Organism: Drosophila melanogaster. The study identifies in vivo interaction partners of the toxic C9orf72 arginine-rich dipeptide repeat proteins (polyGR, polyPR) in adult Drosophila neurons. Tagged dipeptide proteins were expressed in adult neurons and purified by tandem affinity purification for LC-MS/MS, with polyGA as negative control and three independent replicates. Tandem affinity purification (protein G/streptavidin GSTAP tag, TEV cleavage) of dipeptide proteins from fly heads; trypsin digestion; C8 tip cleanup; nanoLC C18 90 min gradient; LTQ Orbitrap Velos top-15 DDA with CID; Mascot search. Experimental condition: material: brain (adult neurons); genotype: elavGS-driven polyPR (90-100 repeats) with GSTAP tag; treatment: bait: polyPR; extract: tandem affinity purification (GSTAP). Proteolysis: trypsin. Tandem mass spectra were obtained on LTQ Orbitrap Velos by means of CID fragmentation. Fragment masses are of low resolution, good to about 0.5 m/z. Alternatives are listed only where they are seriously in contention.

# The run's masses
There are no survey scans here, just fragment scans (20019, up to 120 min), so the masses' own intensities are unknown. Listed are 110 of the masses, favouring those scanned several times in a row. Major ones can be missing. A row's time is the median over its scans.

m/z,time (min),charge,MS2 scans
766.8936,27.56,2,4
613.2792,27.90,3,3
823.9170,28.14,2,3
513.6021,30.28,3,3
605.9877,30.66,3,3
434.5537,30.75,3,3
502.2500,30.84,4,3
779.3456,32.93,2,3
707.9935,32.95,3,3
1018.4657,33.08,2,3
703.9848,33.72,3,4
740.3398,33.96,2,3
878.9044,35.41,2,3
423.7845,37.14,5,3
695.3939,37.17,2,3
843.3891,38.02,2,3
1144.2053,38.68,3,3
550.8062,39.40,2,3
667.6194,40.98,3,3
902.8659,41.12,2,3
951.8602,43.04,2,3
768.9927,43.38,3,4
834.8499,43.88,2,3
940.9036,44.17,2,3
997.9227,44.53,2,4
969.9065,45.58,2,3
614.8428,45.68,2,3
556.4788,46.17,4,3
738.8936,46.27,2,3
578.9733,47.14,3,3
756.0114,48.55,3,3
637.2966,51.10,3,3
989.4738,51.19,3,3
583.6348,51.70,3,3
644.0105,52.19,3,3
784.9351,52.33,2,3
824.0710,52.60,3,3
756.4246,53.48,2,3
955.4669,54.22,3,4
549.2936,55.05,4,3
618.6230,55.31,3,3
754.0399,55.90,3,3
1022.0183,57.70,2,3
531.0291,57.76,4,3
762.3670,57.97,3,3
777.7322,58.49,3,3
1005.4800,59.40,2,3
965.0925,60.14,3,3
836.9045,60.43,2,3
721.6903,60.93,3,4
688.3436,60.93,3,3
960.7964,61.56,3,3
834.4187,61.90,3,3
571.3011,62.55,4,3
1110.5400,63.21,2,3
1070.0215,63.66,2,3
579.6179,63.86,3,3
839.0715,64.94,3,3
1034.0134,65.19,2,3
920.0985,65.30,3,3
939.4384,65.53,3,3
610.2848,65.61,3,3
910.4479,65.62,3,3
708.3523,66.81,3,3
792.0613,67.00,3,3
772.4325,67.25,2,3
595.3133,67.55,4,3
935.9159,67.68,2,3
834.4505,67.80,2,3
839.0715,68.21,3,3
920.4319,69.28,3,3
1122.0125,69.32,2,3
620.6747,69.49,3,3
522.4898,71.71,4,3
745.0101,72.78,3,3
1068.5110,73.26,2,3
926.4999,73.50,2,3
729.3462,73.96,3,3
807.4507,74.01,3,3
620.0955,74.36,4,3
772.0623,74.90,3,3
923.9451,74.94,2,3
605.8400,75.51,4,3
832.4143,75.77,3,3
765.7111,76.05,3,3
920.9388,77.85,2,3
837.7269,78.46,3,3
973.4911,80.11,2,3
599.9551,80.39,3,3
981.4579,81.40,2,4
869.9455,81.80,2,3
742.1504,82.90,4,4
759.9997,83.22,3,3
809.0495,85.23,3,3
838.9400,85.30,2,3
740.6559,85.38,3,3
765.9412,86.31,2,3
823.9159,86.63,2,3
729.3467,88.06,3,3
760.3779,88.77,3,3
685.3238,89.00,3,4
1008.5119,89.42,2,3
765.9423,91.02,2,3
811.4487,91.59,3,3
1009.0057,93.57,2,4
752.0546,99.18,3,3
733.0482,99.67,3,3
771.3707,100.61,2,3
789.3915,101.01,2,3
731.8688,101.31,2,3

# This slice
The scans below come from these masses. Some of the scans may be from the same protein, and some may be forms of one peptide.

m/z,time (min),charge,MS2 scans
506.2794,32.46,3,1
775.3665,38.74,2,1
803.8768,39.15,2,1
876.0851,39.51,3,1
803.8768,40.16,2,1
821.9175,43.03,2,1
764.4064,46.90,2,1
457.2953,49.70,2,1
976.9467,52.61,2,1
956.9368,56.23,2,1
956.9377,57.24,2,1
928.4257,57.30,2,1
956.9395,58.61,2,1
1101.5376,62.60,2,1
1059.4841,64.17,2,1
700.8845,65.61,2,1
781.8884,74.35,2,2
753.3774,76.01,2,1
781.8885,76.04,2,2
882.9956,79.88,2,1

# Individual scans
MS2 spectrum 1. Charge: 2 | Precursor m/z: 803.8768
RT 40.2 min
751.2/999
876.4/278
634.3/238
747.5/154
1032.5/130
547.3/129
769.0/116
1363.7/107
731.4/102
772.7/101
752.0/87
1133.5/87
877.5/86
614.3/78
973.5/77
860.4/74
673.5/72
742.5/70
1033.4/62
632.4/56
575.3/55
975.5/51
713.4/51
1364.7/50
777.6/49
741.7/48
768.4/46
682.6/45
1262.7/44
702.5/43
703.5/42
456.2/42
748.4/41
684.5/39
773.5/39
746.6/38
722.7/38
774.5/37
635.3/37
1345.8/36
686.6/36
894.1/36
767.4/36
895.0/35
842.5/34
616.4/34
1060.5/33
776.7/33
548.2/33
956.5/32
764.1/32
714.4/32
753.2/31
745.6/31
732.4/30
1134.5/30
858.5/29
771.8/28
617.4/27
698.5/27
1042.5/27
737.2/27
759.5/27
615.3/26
Match: (cam)-SVTETGVELSNEER (speculative)
Source protein: 14-3-3 protein zeta (14-3-3zeta, P29310), if the peptide is right
Ions assigned: 547.3 (y4), 634.3 (y5), 747.5 (y6), 876.4 (y7), 975.5 (y8), 1032.5 (y9), 1133.5 (y10), 1262.7 (y11), 1363.7 (y12), 575.3 (b5), 632.4 (b6), 731.4 (b7), 860.4 (b8), 973.5 (b9), 1060.5 (b10), 858.5 (y7-H2O), 456.2 (b4-H2O), 614.3 (b6-H2O), 713.4 (b7-H2O), 842.5 (b8-H2O), 1042.5 (b10-H2O), 548.2 (y4 M+1), 635.3 (y5 M+1), 732.4 (b7 M+1), 748.4 (y6 M+1), 877.5 (y7 M+1), 1033.4 (y9 M+1), 1134.5 (y10 M+1), 1364.7 (y12 M+1)

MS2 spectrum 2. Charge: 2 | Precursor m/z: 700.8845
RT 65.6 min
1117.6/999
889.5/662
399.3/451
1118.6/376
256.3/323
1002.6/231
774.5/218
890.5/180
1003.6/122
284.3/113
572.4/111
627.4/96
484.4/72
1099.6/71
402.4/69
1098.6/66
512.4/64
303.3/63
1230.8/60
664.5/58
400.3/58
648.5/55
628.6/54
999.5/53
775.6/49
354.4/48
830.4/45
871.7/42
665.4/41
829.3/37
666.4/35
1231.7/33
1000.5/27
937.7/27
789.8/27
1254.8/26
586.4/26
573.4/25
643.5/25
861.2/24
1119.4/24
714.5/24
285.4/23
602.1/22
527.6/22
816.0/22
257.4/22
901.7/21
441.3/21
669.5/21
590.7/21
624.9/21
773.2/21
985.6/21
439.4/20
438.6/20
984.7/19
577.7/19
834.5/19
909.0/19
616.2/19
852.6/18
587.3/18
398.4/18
Match: unknown

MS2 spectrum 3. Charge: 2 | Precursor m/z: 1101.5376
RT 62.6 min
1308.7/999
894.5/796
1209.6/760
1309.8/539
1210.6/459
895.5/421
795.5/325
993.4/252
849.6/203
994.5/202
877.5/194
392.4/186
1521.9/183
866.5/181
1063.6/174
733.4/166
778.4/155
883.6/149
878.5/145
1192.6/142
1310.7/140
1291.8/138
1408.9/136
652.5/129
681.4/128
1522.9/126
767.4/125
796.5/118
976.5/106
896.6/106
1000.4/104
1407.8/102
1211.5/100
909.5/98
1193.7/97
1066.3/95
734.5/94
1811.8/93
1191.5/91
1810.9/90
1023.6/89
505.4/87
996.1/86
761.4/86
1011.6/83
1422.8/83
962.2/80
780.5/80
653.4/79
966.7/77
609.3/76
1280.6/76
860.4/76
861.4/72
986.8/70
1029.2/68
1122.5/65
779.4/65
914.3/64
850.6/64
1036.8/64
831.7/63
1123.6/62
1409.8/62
Match: QFNDFKNEK(ac)DVYEKLDK (good)
Source protein: Olfactory-specific 9 (OS9, Q9I7M1)
Ions assigned: 795.5 (y6), 1308.7 (y10), 1422.8 (y11), 849.6 (y13++), 652.5 (b5), 780.5 (b6), 1023.6 (b8), 1407.8 (b11), 778.4 (y6-NH3), 1810.9 (b14-NH3), 866.5 (a7), 1280.6 (a10), 505.4 (y8++ or b4), 877.5 (b7-NH3 or y7-NH3), 894.5 (b7 or y7), 779.4 (y6-NH3 M+1), 796.5 (y6 M+1), 1309.8 (y10 M+1), 1811.8 (b14-NH3 M+1)

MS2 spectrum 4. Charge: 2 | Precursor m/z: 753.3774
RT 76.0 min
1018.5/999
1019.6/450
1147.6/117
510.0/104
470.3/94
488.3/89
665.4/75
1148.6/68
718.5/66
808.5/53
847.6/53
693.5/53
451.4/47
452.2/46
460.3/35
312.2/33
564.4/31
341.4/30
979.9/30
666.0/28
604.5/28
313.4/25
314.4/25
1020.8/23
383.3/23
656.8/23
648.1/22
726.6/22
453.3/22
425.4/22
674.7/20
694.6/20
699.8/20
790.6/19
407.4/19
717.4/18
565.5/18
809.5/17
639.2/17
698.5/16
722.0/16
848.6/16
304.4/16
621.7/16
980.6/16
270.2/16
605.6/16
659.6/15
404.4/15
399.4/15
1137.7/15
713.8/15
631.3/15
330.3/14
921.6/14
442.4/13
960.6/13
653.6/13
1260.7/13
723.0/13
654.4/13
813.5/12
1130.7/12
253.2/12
Match: ASSLEPLDELFER (firm)
Source protein: Mf5 protein (Mf, Q9VFC7)
Ions assigned: 451.4 (y3), 564.4 (y4), 693.5 (y5), 808.5 (y6), 1018.5 (y8), 510.0 (y8++), 1147.6 (y9), 488.3 (b5), 665.4 (y11-H2O++), 341.4 (b4-H2O), 470.3 (b5-H2O), 460.3 (a5), 694.6 (y5 M+1), 809.5 (y6 M+1), 1019.6 (y8 M+1), 1148.6 (y9 M+1)

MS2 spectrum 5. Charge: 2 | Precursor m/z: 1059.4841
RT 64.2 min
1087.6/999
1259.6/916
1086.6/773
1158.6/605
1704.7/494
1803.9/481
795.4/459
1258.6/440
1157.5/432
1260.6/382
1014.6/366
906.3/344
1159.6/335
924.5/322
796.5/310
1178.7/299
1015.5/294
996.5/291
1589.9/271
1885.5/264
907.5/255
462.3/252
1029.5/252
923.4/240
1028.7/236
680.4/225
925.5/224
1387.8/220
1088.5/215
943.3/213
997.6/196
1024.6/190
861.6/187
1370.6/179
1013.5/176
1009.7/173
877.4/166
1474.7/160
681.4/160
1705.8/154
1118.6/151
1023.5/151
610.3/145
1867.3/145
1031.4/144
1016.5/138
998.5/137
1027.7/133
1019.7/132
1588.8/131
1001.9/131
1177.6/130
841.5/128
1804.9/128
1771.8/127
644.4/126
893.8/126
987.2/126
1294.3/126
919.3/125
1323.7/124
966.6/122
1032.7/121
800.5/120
Match: NTVVDDSQTAYQ(deam)DAFDISK (tentative); NTVVDDSQ(deam)TAYQDAFDISK (speculative)
Source protein: 14-3-3 protein zeta (14-3-3zeta, P29310), if the peptide is right
Ions assigned for the first candidate: 462.3 (y4), 680.4 (y6), 795.4 (y7), 924.5 (y8), 1087.6 (y9), 1158.6 (y10), 1259.6 (y11), 1387.8 (y12), 1474.7 (y13), 1589.9 (y14), 1704.7 (y15), 1803.9 (y16), 644.4 (b6), 1323.7 (b12), 1771.8 (b16), 841.5 (b8-H2O), 1013.5 (b10-H2O), 1177.6 (b11-NH3), 925.5 (y8 M+1), 1088.5 (y9 M+1), 1159.6 (y10 M+1), 1260.6 (y11 M+1), 1705.8 (y15 M+1), 1804.9 (y16 M+1)

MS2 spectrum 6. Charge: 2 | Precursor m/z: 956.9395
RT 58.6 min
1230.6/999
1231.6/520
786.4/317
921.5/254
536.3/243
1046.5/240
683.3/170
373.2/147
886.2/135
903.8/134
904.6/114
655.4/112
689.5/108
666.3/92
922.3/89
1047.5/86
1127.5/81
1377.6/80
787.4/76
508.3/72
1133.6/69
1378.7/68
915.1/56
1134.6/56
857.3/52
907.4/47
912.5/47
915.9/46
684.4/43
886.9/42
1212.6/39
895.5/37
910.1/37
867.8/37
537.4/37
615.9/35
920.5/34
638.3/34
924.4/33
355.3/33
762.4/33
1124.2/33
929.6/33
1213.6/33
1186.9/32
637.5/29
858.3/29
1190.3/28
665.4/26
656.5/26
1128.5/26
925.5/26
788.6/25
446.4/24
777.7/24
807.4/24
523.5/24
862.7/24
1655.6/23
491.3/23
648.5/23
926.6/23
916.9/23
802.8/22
Match: (cam)-LSDYFPSPYPNEEAAR (tentative); LSD(cam)YFPSPYPNEEAAR (speculative)
Source protein: Cytochrome c1, heme protein, mitochondrial (Cyt-c1, Q9VRL0), if the peptide is right
Ions assigned for the first candidate: 446.4 (y4), 786.4 (y7), 1046.5 (y9), 1133.6 (y10), 1230.6 (y11), 615.9 (y11++), 1377.6 (y12), 373.2 (b3), 536.3 (b4), 683.3 (b5), 1127.5 (b9), 1212.6 (y11-H2O), 355.3 (b3-H2O), 665.4 (b5-H2O), 666.3 (b5-NH3), 762.4 (b6-H2O), 508.3 (a4), 655.4 (a5), 689.5 (y12++ or y6), 537.4 (b4 M+1), 684.4 (b5 M+1), 787.4 (y7 M+1), 1047.5 (y9 M+1), 1128.5 (b9 M+1), 1134.6 (y10 M+1), 1231.6 (y11 M+1), 1378.7 (y12 M+1)

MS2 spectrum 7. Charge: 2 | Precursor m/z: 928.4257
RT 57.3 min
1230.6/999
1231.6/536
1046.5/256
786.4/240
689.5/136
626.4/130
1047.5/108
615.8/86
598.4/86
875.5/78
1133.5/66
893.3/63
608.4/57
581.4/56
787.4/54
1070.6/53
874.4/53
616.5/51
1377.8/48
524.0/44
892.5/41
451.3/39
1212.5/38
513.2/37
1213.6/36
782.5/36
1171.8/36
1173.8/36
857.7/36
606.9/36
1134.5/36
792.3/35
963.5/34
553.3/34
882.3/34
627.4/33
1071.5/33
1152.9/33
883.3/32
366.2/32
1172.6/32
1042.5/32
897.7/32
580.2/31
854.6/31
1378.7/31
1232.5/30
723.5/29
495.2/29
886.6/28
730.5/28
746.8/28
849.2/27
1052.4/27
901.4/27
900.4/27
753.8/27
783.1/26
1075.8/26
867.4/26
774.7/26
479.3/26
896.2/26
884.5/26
Match: LSDYFPSPYPNEEAAR (good)
Source protein: Cytochrome c1, heme protein, mitochondrial (Cyt-c1, Q9VRL0)
Ions assigned: 786.4 (y7), 1046.5 (y9), 1133.5 (y10), 1230.6 (y11), 615.8 (y11++), 1377.8 (y12), 479.3 (b4), 626.4 (b5), 723.5 (b6), 1070.6 (b9), 608.4 (b5-H2O), 792.3 (b7-H2O), 1052.4 (b9-H2O), 451.3 (a4), 598.4 (a5), 782.5 (a7), 689.5 (y6 or y12++), 627.4 (b5 M+1), 787.4 (y7 M+1), 1047.5 (y9 M+1), 1071.5 (b9 M+1), 1134.5 (y10 M+1), 1231.6 (y11 M+1), 1378.7 (y12 M+1)

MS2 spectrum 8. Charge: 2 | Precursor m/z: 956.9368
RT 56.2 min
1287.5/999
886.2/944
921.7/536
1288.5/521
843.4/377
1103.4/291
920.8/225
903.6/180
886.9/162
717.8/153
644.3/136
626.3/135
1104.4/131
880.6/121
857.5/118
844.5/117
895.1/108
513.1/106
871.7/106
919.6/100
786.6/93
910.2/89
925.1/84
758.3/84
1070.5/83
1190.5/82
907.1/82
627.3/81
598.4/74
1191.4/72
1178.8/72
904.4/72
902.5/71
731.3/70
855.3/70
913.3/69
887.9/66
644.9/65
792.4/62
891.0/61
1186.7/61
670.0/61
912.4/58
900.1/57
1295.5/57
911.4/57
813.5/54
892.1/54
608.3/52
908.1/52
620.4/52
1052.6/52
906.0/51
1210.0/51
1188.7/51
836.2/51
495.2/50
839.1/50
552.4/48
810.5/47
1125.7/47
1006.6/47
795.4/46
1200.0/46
Match: LSDYFPSPYPNE(cam)EAAR (speculative); LSDYFPSPYPNEE(cam)AAR (speculative)
Source protein: Cytochrome c1, heme protein, mitochondrial (Cyt-c1, Q9VRL0), if the peptide is right
Ions assigned for the first candidate: 843.4 (y7), 1103.4 (y9), 552.4 (y9++), 1190.5 (y10), 1287.5 (y11), 644.3 (y11++), 717.8 (y12++), 626.3 (b5), 810.5 (b7), 1070.5 (b9), 608.3 (b5-H2O), 792.4 (b7-H2O), 1052.6 (b9-H2O), 598.4 (a5), 844.5 (y7 M+1), 1104.4 (y9 M+1), 1191.4 (y10 M+1), 1288.5 (y11 M+1)

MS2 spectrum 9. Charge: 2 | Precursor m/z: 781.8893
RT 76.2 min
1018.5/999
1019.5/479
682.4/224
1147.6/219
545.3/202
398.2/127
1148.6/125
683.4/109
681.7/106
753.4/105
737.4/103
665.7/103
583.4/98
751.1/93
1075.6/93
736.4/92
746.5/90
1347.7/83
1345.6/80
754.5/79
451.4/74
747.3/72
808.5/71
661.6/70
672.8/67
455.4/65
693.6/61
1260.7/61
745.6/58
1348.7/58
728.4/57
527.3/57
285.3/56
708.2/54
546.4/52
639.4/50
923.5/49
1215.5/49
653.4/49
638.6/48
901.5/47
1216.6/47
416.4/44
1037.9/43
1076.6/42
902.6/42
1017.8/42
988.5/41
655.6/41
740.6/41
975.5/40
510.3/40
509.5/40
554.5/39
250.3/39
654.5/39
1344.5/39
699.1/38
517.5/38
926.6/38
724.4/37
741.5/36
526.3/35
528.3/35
Against scan 4, this peptide measures about 57.02 Da heavier. Recurring here: that scan's y3, y6, y8 and y9. Shifted by that mass: that scan's b5 to 545.3.
Match: (cam)-ASSLEPLDELFER (tentative)
Source protein: Mf5 protein (Mf, Q9VFC7), if the peptide is right
Ions assigned: 451.4 (y3), 808.5 (y6), 1018.5 (y8), 1147.6 (y9), 1260.7 (y10), 1347.7 (y11), 416.4 (b4), 545.3 (b5), 665.7 (y11-H2O++), 285.3 (b3-H2O), 398.2 (b4-H2O), 527.3 (b5-H2O), 737.4 (b7-H2O), 1019.5 (y8 M+1), 1148.6 (y9 M+1), 1348.7 (y11 M+1)

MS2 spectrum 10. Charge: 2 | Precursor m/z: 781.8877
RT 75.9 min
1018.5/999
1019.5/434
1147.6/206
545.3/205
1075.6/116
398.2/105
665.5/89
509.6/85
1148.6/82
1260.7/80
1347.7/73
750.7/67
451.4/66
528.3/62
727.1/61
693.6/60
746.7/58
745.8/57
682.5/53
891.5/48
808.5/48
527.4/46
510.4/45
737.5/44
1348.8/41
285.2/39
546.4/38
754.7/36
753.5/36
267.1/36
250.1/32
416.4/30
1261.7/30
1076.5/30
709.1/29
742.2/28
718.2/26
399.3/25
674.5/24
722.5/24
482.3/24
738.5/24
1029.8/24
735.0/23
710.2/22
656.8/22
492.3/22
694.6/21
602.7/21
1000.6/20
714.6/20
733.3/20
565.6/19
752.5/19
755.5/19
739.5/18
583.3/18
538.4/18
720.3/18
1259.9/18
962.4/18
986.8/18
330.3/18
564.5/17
Against scan 4, this peptide measures about 57.02 Da heavier. Recurring here: scan 4's y3, y6, y8 and y9. Moved by the same mass: that scan's b5 to 545.3.
Match: (cam)-ASSLEPLDELFER (tentative)
Source protein: Mf5 protein (Mf, Q9VFC7), if the peptide is right
Ions assigned: 451.4 (y3), 808.5 (y6), 1018.5 (y8), 1147.6 (y9), 1260.7 (y10), 1347.7 (y11), 674.5 (y11++), 416.4 (b4), 545.3 (b5), 1000.6 (y8-H2O), 665.5 (y11-H2O++), 285.2 (b3-H2O), 398.2 (b4-H2O), 527.4 (b5-H2O), 737.5 (b7-H2O), 399.3 (b4-H2O M+1), 738.5 (b7-H2O M+1), 1019.5 (y8 M+1), 1148.6 (y9 M+1), 1261.7 (y10 M+1), 1348.8 (y11 M+1)

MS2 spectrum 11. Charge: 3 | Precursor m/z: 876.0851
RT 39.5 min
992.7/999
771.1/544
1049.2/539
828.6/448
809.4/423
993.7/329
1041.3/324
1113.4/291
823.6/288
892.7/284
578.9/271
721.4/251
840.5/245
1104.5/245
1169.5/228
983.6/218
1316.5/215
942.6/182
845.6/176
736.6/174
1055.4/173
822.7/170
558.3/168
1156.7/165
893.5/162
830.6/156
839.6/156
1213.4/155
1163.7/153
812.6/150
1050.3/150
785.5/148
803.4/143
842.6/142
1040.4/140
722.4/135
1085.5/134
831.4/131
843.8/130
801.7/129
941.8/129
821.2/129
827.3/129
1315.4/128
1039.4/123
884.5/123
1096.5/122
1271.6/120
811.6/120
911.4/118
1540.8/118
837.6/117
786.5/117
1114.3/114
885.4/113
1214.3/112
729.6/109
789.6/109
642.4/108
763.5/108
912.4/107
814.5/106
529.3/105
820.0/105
Match: AEAEQITVKDGPDDTGNYYTRPGK with an M+1 precursor (firm)
Source protein: Cytochrome c1, heme protein, mitochondrial (Cyt-c1, Q9VRL0)
Ions assigned: 558.3 (y5), 721.4 (y6), 884.5 (y7), 1055.4 (y9), 1156.7 (y10), 578.9 (y10++), 1271.6 (y11), 1540.8 (y14), 771.1 (y14++), 828.6 (y15++), 892.7 (y16++), 992.7 (y18++), 1049.2 (y19++), 1113.4 (y20++), 1213.4 (y22++), 809.4 (y22+++), 529.3 (b5), 642.4 (b6), 842.6 (b8), 1085.5 (b10), 827.3 (b23+++), 814.5 (b16++ or a8), 722.4 (y6 M+1)

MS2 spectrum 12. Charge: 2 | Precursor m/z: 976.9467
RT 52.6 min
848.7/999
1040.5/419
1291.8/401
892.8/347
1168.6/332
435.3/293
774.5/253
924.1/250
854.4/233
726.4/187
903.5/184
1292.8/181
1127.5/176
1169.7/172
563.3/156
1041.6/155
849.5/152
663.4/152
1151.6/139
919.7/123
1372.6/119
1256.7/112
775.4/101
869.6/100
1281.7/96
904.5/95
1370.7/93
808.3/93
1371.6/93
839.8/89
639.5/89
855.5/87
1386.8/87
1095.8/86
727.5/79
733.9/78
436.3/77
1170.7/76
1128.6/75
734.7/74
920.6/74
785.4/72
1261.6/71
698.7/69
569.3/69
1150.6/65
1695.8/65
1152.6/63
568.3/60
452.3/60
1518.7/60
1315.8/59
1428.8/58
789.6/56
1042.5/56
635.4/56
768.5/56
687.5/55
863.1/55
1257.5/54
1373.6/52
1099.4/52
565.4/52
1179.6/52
Match: EQPDLNEC(cam)IQYQPYR (firm)
Source protein: HL08110p (Zasp66, Q9VSN2)
Ions assigned: 435.3 (y3), 563.3 (y4), 726.4 (y5), 854.4 (y6), 1127.5 (y8), 1256.7 (y9), 1370.7 (y10), 1695.8 (y13), 848.7 (y13++), 1099.4 (b9), 1518.7 (b12), 903.5 (y14-H2O++), 452.3 (b4-H2O), 565.4 (b5-H2O), 808.3 (b7-H2O), 1372.6 (b11-H2O), 436.3 (y3 M+1), 727.5 (y5 M+1), 855.5 (y6 M+1), 1128.6 (y8 M+1), 1257.5 (y9 M+1), 1371.6 (y10 M+1)

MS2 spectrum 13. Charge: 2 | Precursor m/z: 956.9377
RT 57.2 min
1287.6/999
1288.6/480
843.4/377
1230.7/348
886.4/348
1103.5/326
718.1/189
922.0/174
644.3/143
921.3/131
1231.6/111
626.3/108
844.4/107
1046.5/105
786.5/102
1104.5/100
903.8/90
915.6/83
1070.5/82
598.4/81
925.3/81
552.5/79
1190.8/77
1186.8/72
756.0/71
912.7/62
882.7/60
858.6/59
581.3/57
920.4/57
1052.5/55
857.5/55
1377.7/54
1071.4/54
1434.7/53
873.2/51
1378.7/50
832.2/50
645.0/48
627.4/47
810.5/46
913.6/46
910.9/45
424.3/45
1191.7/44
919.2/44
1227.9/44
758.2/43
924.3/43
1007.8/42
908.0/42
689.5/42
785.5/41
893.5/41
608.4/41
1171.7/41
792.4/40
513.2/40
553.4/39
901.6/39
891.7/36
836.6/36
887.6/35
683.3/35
Match: LSDYFPSPYPNE(cam)EAAR (speculative); LSDYFPSPYPNEE(cam)AAR (speculative)
Source protein: Cytochrome c1, heme protein, mitochondrial (Cyt-c1, Q9VRL0), if the peptide is right
Ions assigned for the first candidate: 843.4 (y7), 1103.5 (y9), 552.5 (y9++), 1287.6 (y11), 644.3 (y11++), 1434.7 (y12), 718.1 (y12++), 626.3 (b5), 810.5 (b7), 1070.5 (b9), 608.4 (b5-H2O), 792.4 (b7-H2O), 1052.5 (b9-H2O), 598.4 (a5), 627.4 (b5 M+1), 844.4 (y7 M+1), 1071.4 (b9 M+1), 1104.5 (y9 M+1), 1288.6 (y11 M+1)

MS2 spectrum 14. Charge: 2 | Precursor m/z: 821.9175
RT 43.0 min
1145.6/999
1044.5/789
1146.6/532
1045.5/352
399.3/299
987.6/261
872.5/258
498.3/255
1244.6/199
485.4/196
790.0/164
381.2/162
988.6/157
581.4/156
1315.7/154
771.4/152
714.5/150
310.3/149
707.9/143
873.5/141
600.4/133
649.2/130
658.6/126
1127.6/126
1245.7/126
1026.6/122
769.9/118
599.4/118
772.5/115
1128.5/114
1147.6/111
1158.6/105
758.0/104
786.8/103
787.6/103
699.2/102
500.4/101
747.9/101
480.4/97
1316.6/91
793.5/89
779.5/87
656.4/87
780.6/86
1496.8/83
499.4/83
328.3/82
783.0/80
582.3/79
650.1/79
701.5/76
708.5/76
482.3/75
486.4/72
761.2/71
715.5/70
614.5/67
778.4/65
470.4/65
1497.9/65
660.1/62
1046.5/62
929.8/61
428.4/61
Match: EVVAVTGDGTNDGPALK (firm)
Source protein: Calcium-transporting ATPase (PMCA, Q9V4C7)
Ions assigned: 428.4 (y4), 485.4 (y5), 600.4 (y6), 714.5 (y7), 872.5 (y9), 987.6 (y10), 1044.5 (y11), 1145.6 (y12), 1244.6 (y13), 1315.7 (y14), 658.6 (y14++), 707.9 (y15++), 328.3 (b3), 399.3 (b4), 498.3 (b5), 599.4 (b6), 656.4 (b7), 771.4 (b8), 1158.6 (b12), 1127.6 (y12-H2O), 310.3 (b3-H2O), 381.2 (b4-H2O), 480.4 (b5-H2O), 581.4 (b6-H2O), 470.4 (a5), 1026.6 (b11-NH3 or y11-H2O), 1496.8 (b16 or y16-NH3), 486.4 (y5 M+1), 499.4 (b5 M+1), 715.5 (y7 M+1), 873.5 (y9 M+1), 988.6 (y10 M+1), 1045.5 (y11 M+1), 1128.5 (y12-H2O M+1), 1146.6 (y12 M+1), 1245.7 (y13 M+1), 1316.6 (y14 M+1)

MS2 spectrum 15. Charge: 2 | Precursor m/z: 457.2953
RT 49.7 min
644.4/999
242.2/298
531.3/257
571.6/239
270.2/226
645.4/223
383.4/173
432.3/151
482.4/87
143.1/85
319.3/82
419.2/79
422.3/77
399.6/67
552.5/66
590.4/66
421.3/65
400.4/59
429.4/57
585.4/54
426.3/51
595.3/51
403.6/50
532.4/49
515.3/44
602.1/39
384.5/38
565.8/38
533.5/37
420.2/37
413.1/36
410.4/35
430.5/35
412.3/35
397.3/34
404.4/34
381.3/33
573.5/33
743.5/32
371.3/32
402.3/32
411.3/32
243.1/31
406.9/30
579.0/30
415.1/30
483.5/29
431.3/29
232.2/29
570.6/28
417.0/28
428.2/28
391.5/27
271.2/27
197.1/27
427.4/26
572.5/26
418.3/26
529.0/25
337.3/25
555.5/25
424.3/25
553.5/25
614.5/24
Match: (cam)-IVIVLSGR (fair)
Source protein: 60S ribosomal protein L27 (RpL27, Q9VBN5), if the peptide is right
Ions assigned: 232.2 (y2), 319.3 (y3), 432.3 (y4), 531.3 (y5), 644.4 (y6), 743.5 (y7), 270.2 (b2), 383.4 (b3), 482.4 (b4), 143.1 (a1), 242.2 (a2), 384.5 (b3 M+1), 483.5 (b4 M+1), 532.4 (y5 M+1), 645.4 (y6 M+1)

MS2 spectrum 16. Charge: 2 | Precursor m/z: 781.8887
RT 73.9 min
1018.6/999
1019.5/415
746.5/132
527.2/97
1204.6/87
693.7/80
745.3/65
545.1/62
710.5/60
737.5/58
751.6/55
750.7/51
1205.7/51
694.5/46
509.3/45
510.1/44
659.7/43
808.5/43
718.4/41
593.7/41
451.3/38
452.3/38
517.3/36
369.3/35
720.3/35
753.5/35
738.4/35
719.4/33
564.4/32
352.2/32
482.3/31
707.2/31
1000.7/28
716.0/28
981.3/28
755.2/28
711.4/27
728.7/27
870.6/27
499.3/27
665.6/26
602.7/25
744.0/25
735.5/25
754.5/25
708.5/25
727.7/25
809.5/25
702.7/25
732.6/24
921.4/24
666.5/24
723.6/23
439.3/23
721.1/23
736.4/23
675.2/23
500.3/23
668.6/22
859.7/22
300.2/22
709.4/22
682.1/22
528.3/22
Compared with scan 4, the neutral mass is about 57.02 Da heavier. The peaks in common include scan 4's y3, y4, y6 and y8. Moved by the same mass: scan 4's y9 to 1204.6.
Match: ASSLE(cam)PLDELFER (good)
Source protein: Mf5 protein (Mf, Q9VFC7)
Ions assigned: 451.3 (y3), 564.4 (y4), 808.5 (y6), 921.4 (y7), 1018.6 (y8), 1204.6 (y9), 746.5 (y12++), 870.6 (b8), 1000.7 (y8-H2O), 527.2 (b5-H2O), 517.3 (a5), 528.3 (b5-H2O M+1), 809.5 (y6 M+1), 1019.5 (y8 M+1), 1205.7 (y9 M+1)

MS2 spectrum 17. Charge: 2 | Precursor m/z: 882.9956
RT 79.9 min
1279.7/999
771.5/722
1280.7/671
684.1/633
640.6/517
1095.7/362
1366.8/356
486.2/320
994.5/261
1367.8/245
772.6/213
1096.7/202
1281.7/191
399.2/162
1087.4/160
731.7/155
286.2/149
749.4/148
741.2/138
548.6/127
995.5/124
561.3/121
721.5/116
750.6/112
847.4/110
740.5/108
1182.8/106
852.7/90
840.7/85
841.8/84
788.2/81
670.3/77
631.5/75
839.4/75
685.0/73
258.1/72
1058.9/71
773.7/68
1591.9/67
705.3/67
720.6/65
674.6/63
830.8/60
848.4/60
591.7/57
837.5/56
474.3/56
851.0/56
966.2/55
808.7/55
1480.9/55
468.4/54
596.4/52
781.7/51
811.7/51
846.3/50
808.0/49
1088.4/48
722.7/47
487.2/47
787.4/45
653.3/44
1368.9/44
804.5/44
Match: (cam)-DLLSPSPNLPISSIVR (speculative); D(cam)LLSPSPNLPISSIVR (speculative)
Source protein: Mf5 protein (Mf, Q9VFC7), if the peptide is right
Ions assigned for the first candidate: 474.3 (y4), 561.3 (y5), 771.5 (y7), 1095.7 (y10), 548.6 (y10++), 1182.8 (y11), 1279.7 (y12), 640.6 (y12++), 1366.8 (y13), 684.1 (y13++), 740.5 (y14++), 286.2 (b2), 399.2 (b3), 486.2 (b4), 670.3 (b6), 994.5 (b9), 731.7 (y14-H2O++), 788.2 (y15-H2O++), 468.4 (b4-H2O), 653.3 (b6-NH3), 749.4 (b7-H2O), 258.1 (a2), 487.2 (b4 M+1), 772.6 (y7 M+1), 995.5 (b9 M+1), 1096.7 (y10 M+1), 1280.7 (y12 M+1), 1367.8 (y13 M+1)

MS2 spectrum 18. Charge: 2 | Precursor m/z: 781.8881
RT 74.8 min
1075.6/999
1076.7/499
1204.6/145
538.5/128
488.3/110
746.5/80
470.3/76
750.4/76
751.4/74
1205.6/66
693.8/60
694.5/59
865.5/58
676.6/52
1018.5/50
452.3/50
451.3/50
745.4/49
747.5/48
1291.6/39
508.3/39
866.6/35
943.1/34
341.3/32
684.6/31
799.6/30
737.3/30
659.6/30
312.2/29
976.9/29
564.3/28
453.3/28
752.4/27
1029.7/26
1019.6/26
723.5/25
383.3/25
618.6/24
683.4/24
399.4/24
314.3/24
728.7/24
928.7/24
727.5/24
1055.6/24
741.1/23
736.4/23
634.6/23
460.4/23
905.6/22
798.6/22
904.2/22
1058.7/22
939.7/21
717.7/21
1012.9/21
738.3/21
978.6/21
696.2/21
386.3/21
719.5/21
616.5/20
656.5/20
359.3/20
Match: ASSLEPLDE(cam)LFER (tentative); ASSLEPLD(cam)ELFER (speculative); ASSLEPLDELFE(cam)R (speculative)
Source protein: Mf5 protein (Mf, Q9VFC7), if the peptide is right
Ions assigned for the first candidate: 451.3 (y3), 564.3 (y4), 750.4 (y5), 865.5 (y6), 978.6 (y7), 1075.6 (y8), 538.5 (y8++), 1204.6 (y9), 746.5 (y12++), 359.3 (b4), 488.3 (b5), 1058.7 (y8-NH3), 341.3 (b4-H2O), 470.3 (b5-H2O), 866.6 (y6 M+1), 1076.7 (y8 M+1), 1205.6 (y9 M+1)

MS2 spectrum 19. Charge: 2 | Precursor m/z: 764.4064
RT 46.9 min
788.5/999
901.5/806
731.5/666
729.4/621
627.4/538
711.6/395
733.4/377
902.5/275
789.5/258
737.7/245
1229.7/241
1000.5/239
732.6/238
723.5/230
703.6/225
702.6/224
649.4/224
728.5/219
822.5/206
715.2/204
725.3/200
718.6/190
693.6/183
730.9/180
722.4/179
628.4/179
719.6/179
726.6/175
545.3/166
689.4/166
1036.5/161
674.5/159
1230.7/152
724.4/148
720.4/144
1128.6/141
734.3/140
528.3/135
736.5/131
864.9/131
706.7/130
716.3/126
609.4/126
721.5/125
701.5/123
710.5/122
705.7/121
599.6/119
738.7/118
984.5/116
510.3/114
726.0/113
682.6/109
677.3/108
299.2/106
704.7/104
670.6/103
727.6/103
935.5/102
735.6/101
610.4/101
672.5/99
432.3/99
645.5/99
Match: (cam)-LQTQVIGGELQER (tentative)
Source protein: Calcium-transporting ATPase (PMCA, Q9V4C7), if the peptide is right
Ions assigned: 432.3 (y3), 545.3 (y4), 731.5 (y6), 788.5 (y7), 901.5 (y8), 1000.5 (y9), 1128.6 (y10), 1229.7 (y11), 299.2 (b2), 528.3 (b4), 627.4 (b5), 510.3 (b4-H2O), 609.4 (b5-H2O), 722.4 (b6-H2O), 723.5 (b6-NH3), 628.4 (b5 M+1), 732.6 (y6 M+1), 789.5 (y7 M+1), 902.5 (y8 M+1), 1230.7 (y11 M+1)

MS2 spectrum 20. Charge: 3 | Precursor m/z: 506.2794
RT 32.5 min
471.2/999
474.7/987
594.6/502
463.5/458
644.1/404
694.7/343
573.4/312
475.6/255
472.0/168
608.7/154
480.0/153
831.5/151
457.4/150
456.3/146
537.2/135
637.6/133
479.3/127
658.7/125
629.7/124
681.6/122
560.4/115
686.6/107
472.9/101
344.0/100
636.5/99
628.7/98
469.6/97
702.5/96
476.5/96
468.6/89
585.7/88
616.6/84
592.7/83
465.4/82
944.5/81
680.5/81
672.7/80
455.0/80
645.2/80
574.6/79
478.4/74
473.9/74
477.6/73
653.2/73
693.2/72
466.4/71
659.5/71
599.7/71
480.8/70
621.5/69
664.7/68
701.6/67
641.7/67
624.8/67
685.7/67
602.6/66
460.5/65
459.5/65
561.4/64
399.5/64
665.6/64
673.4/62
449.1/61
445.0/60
Match: (ac)-STVDKEELVQKAK (firm)
Source protein: 14-3-3 protein zeta (14-3-3zeta, P29310)
Ions assigned: 686.6 (y6), 344.0 (y6++), 537.2 (y9++), 594.6 (y10++), 644.1 (y11++), 694.7 (y12++), 463.5 (y12+++), 702.5 (b6), 831.5 (b7), 944.5 (b8), 573.4 (b5 or y5)

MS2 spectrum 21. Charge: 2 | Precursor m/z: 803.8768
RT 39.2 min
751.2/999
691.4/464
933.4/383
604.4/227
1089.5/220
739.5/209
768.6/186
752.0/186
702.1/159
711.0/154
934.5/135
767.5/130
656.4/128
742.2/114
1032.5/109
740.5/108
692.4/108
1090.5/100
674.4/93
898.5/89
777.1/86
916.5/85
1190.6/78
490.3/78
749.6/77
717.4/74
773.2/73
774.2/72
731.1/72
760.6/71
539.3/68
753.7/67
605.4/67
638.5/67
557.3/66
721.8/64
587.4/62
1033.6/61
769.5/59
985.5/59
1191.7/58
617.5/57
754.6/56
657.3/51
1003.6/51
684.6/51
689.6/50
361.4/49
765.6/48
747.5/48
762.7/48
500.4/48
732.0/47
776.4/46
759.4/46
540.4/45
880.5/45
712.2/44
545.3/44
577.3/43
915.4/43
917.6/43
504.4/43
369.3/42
Match: SVTETGVELSNEE(cam)R (speculative); SVTETGVELSNE(cam)ER (speculative)
Source protein: 14-3-3 protein zeta (14-3-3zeta, P29310), if the peptide is right
Ions assigned for the first candidate: 361.4 (y2), 604.4 (y4), 691.4 (y5), 933.4 (y7), 1032.5 (y8), 1089.5 (y9), 545.3 (y9++), 1190.6 (y10), 711.0 (y12++), 760.6 (y13++), 674.4 (b7), 916.5 (b9), 1003.6 (b10), 915.4 (y7-H2O), 702.1 (y12-H2O++), 500.4 (b5-H2O), 557.3 (b6-H2O), 656.4 (b7-H2O), 898.5 (b9-H2O), 985.5 (b10-H2O), 605.4 (y4 M+1), 657.3 (b7-H2O M+1), 692.4 (y5 M+1), 917.6 (b9 M+1), 934.5 (y7 M+1), 1033.6 (y8 M+1), 1090.5 (y9 M+1), 1191.7 (y10 M+1)

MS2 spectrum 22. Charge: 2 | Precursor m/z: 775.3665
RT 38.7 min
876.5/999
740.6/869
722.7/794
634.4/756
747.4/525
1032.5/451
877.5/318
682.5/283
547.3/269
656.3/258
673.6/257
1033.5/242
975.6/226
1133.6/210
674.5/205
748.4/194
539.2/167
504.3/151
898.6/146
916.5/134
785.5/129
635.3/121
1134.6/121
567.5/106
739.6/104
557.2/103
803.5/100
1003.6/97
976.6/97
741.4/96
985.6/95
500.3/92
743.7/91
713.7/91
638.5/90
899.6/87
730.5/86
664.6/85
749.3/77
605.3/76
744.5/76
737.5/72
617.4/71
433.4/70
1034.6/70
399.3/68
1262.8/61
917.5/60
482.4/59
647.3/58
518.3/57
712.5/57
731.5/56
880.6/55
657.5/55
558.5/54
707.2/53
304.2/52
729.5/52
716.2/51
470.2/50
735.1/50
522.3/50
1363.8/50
Match: SVTETGVELSNEER (firm)
Source protein: 14-3-3 protein zeta (14-3-3zeta, P29310)
Ions assigned: 304.2 (y2), 433.4 (y3), 547.3 (y4), 634.4 (y5), 747.4 (y6), 876.5 (y7), 975.6 (y8), 1032.5 (y9), 1133.6 (y10), 567.5 (y10++), 1262.8 (y11), 1363.8 (y12), 682.5 (y12++), 518.3 (b5), 803.5 (b8), 916.5 (b9), 1003.6 (b10), 617.4 (y5-NH3), 729.5 (y6-H2O), 673.6 (y12-H2O++), 399.3 (b4-H2O), 500.3 (b5-H2O), 557.2 (b6-H2O), 656.3 (b7-H2O), 785.5 (b8-H2O), 898.6 (b9-H2O), 985.6 (b10-H2O), 635.3 (y5 M+1), 657.5 (b7-H2O M+1), 748.4 (y6 M+1), 877.5 (y7 M+1), 899.6 (b9-H2O M+1), 917.5 (b9 M+1), 976.6 (y8 M+1), 1033.5 (y9 M+1), 1134.6 (y10 M+1)

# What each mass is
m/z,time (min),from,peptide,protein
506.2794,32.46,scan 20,(ac)-STVDKEELVQKAK,14-3-3zeta
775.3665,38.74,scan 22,SVTETGVELSNEER,14-3-3zeta
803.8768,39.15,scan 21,SVTETGVELSNEE(cam)R (only a guess),"14-3-3zeta, if the peptide is right"
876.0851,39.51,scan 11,AEAEQITVKDGPDDTGNYYTRPGK with an M+1 precursor,Cyt-c1
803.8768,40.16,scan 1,(cam)-SVTETGVELSNEER (only a guess),"14-3-3zeta, if the peptide is right"
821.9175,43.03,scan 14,EVVAVTGDGTNDGPALK,PMCA
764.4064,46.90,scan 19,(cam)-LQTQVIGGELQER (uncertain),"PMCA, if the peptide is right"
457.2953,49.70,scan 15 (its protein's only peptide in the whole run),(cam)-IVIVLSGR (uncertain),"RpL27, if the peptide is right (rests on one peptide)"
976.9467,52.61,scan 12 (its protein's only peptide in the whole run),EQPDLNEC(cam)IQYQPYR,Zasp66 (rests on one peptide)
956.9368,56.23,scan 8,LSDYFPSPYPNE(cam)EAAR (only a guess),"Cyt-c1, if the peptide is right"
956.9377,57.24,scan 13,LSDYFPSPYPNE(cam)EAAR (only a guess),"Cyt-c1, if the peptide is right"
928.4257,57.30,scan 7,LSDYFPSPYPNEEAAR,Cyt-c1
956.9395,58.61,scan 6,(cam)-LSDYFPSPYPNEEAAR (uncertain),"Cyt-c1, if the peptide is right"
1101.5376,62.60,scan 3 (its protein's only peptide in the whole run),QFNDFKNEK(ac)DVYEKLDK,OS9 (rests on one peptide)
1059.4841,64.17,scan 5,NTVVDDSQTAYQ(deam)DAFDISK (uncertain),"14-3-3zeta, if the peptide is right"
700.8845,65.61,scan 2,unknown,-
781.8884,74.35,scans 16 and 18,ASSLE(cam)PLDELFER,Mf5 protein (Q9VFC7)
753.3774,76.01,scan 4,ASSLEPLDELFER,Mf5 protein (Q9VFC7)
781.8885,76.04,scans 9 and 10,(cam)-ASSLEPLDELFER (uncertain),"Mf5 protein (Q9VFC7), if the peptide is right"
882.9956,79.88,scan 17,(cam)-DLLSPSPNLPISSIVR (only a guess),"Mf5 protein (Q9VFC7), if the peptide is right"

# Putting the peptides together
- Scans 7 and 11: 2 peptides of Cytochrome c1, heme protein, mitochondrial (Cyt-c1, Q9VRL0). These scans cover residues 128-167 of its 307 residues. Scans 6, 8 and 13 may belong here too.
- Scans 20 and 22: 2 peptides of 14-3-3 protein zeta (14-3-3zeta, P29310). These scans cover residues 2-14 and 31-44 of its 248 residues. Scans 1, 5 and 21 may belong here too.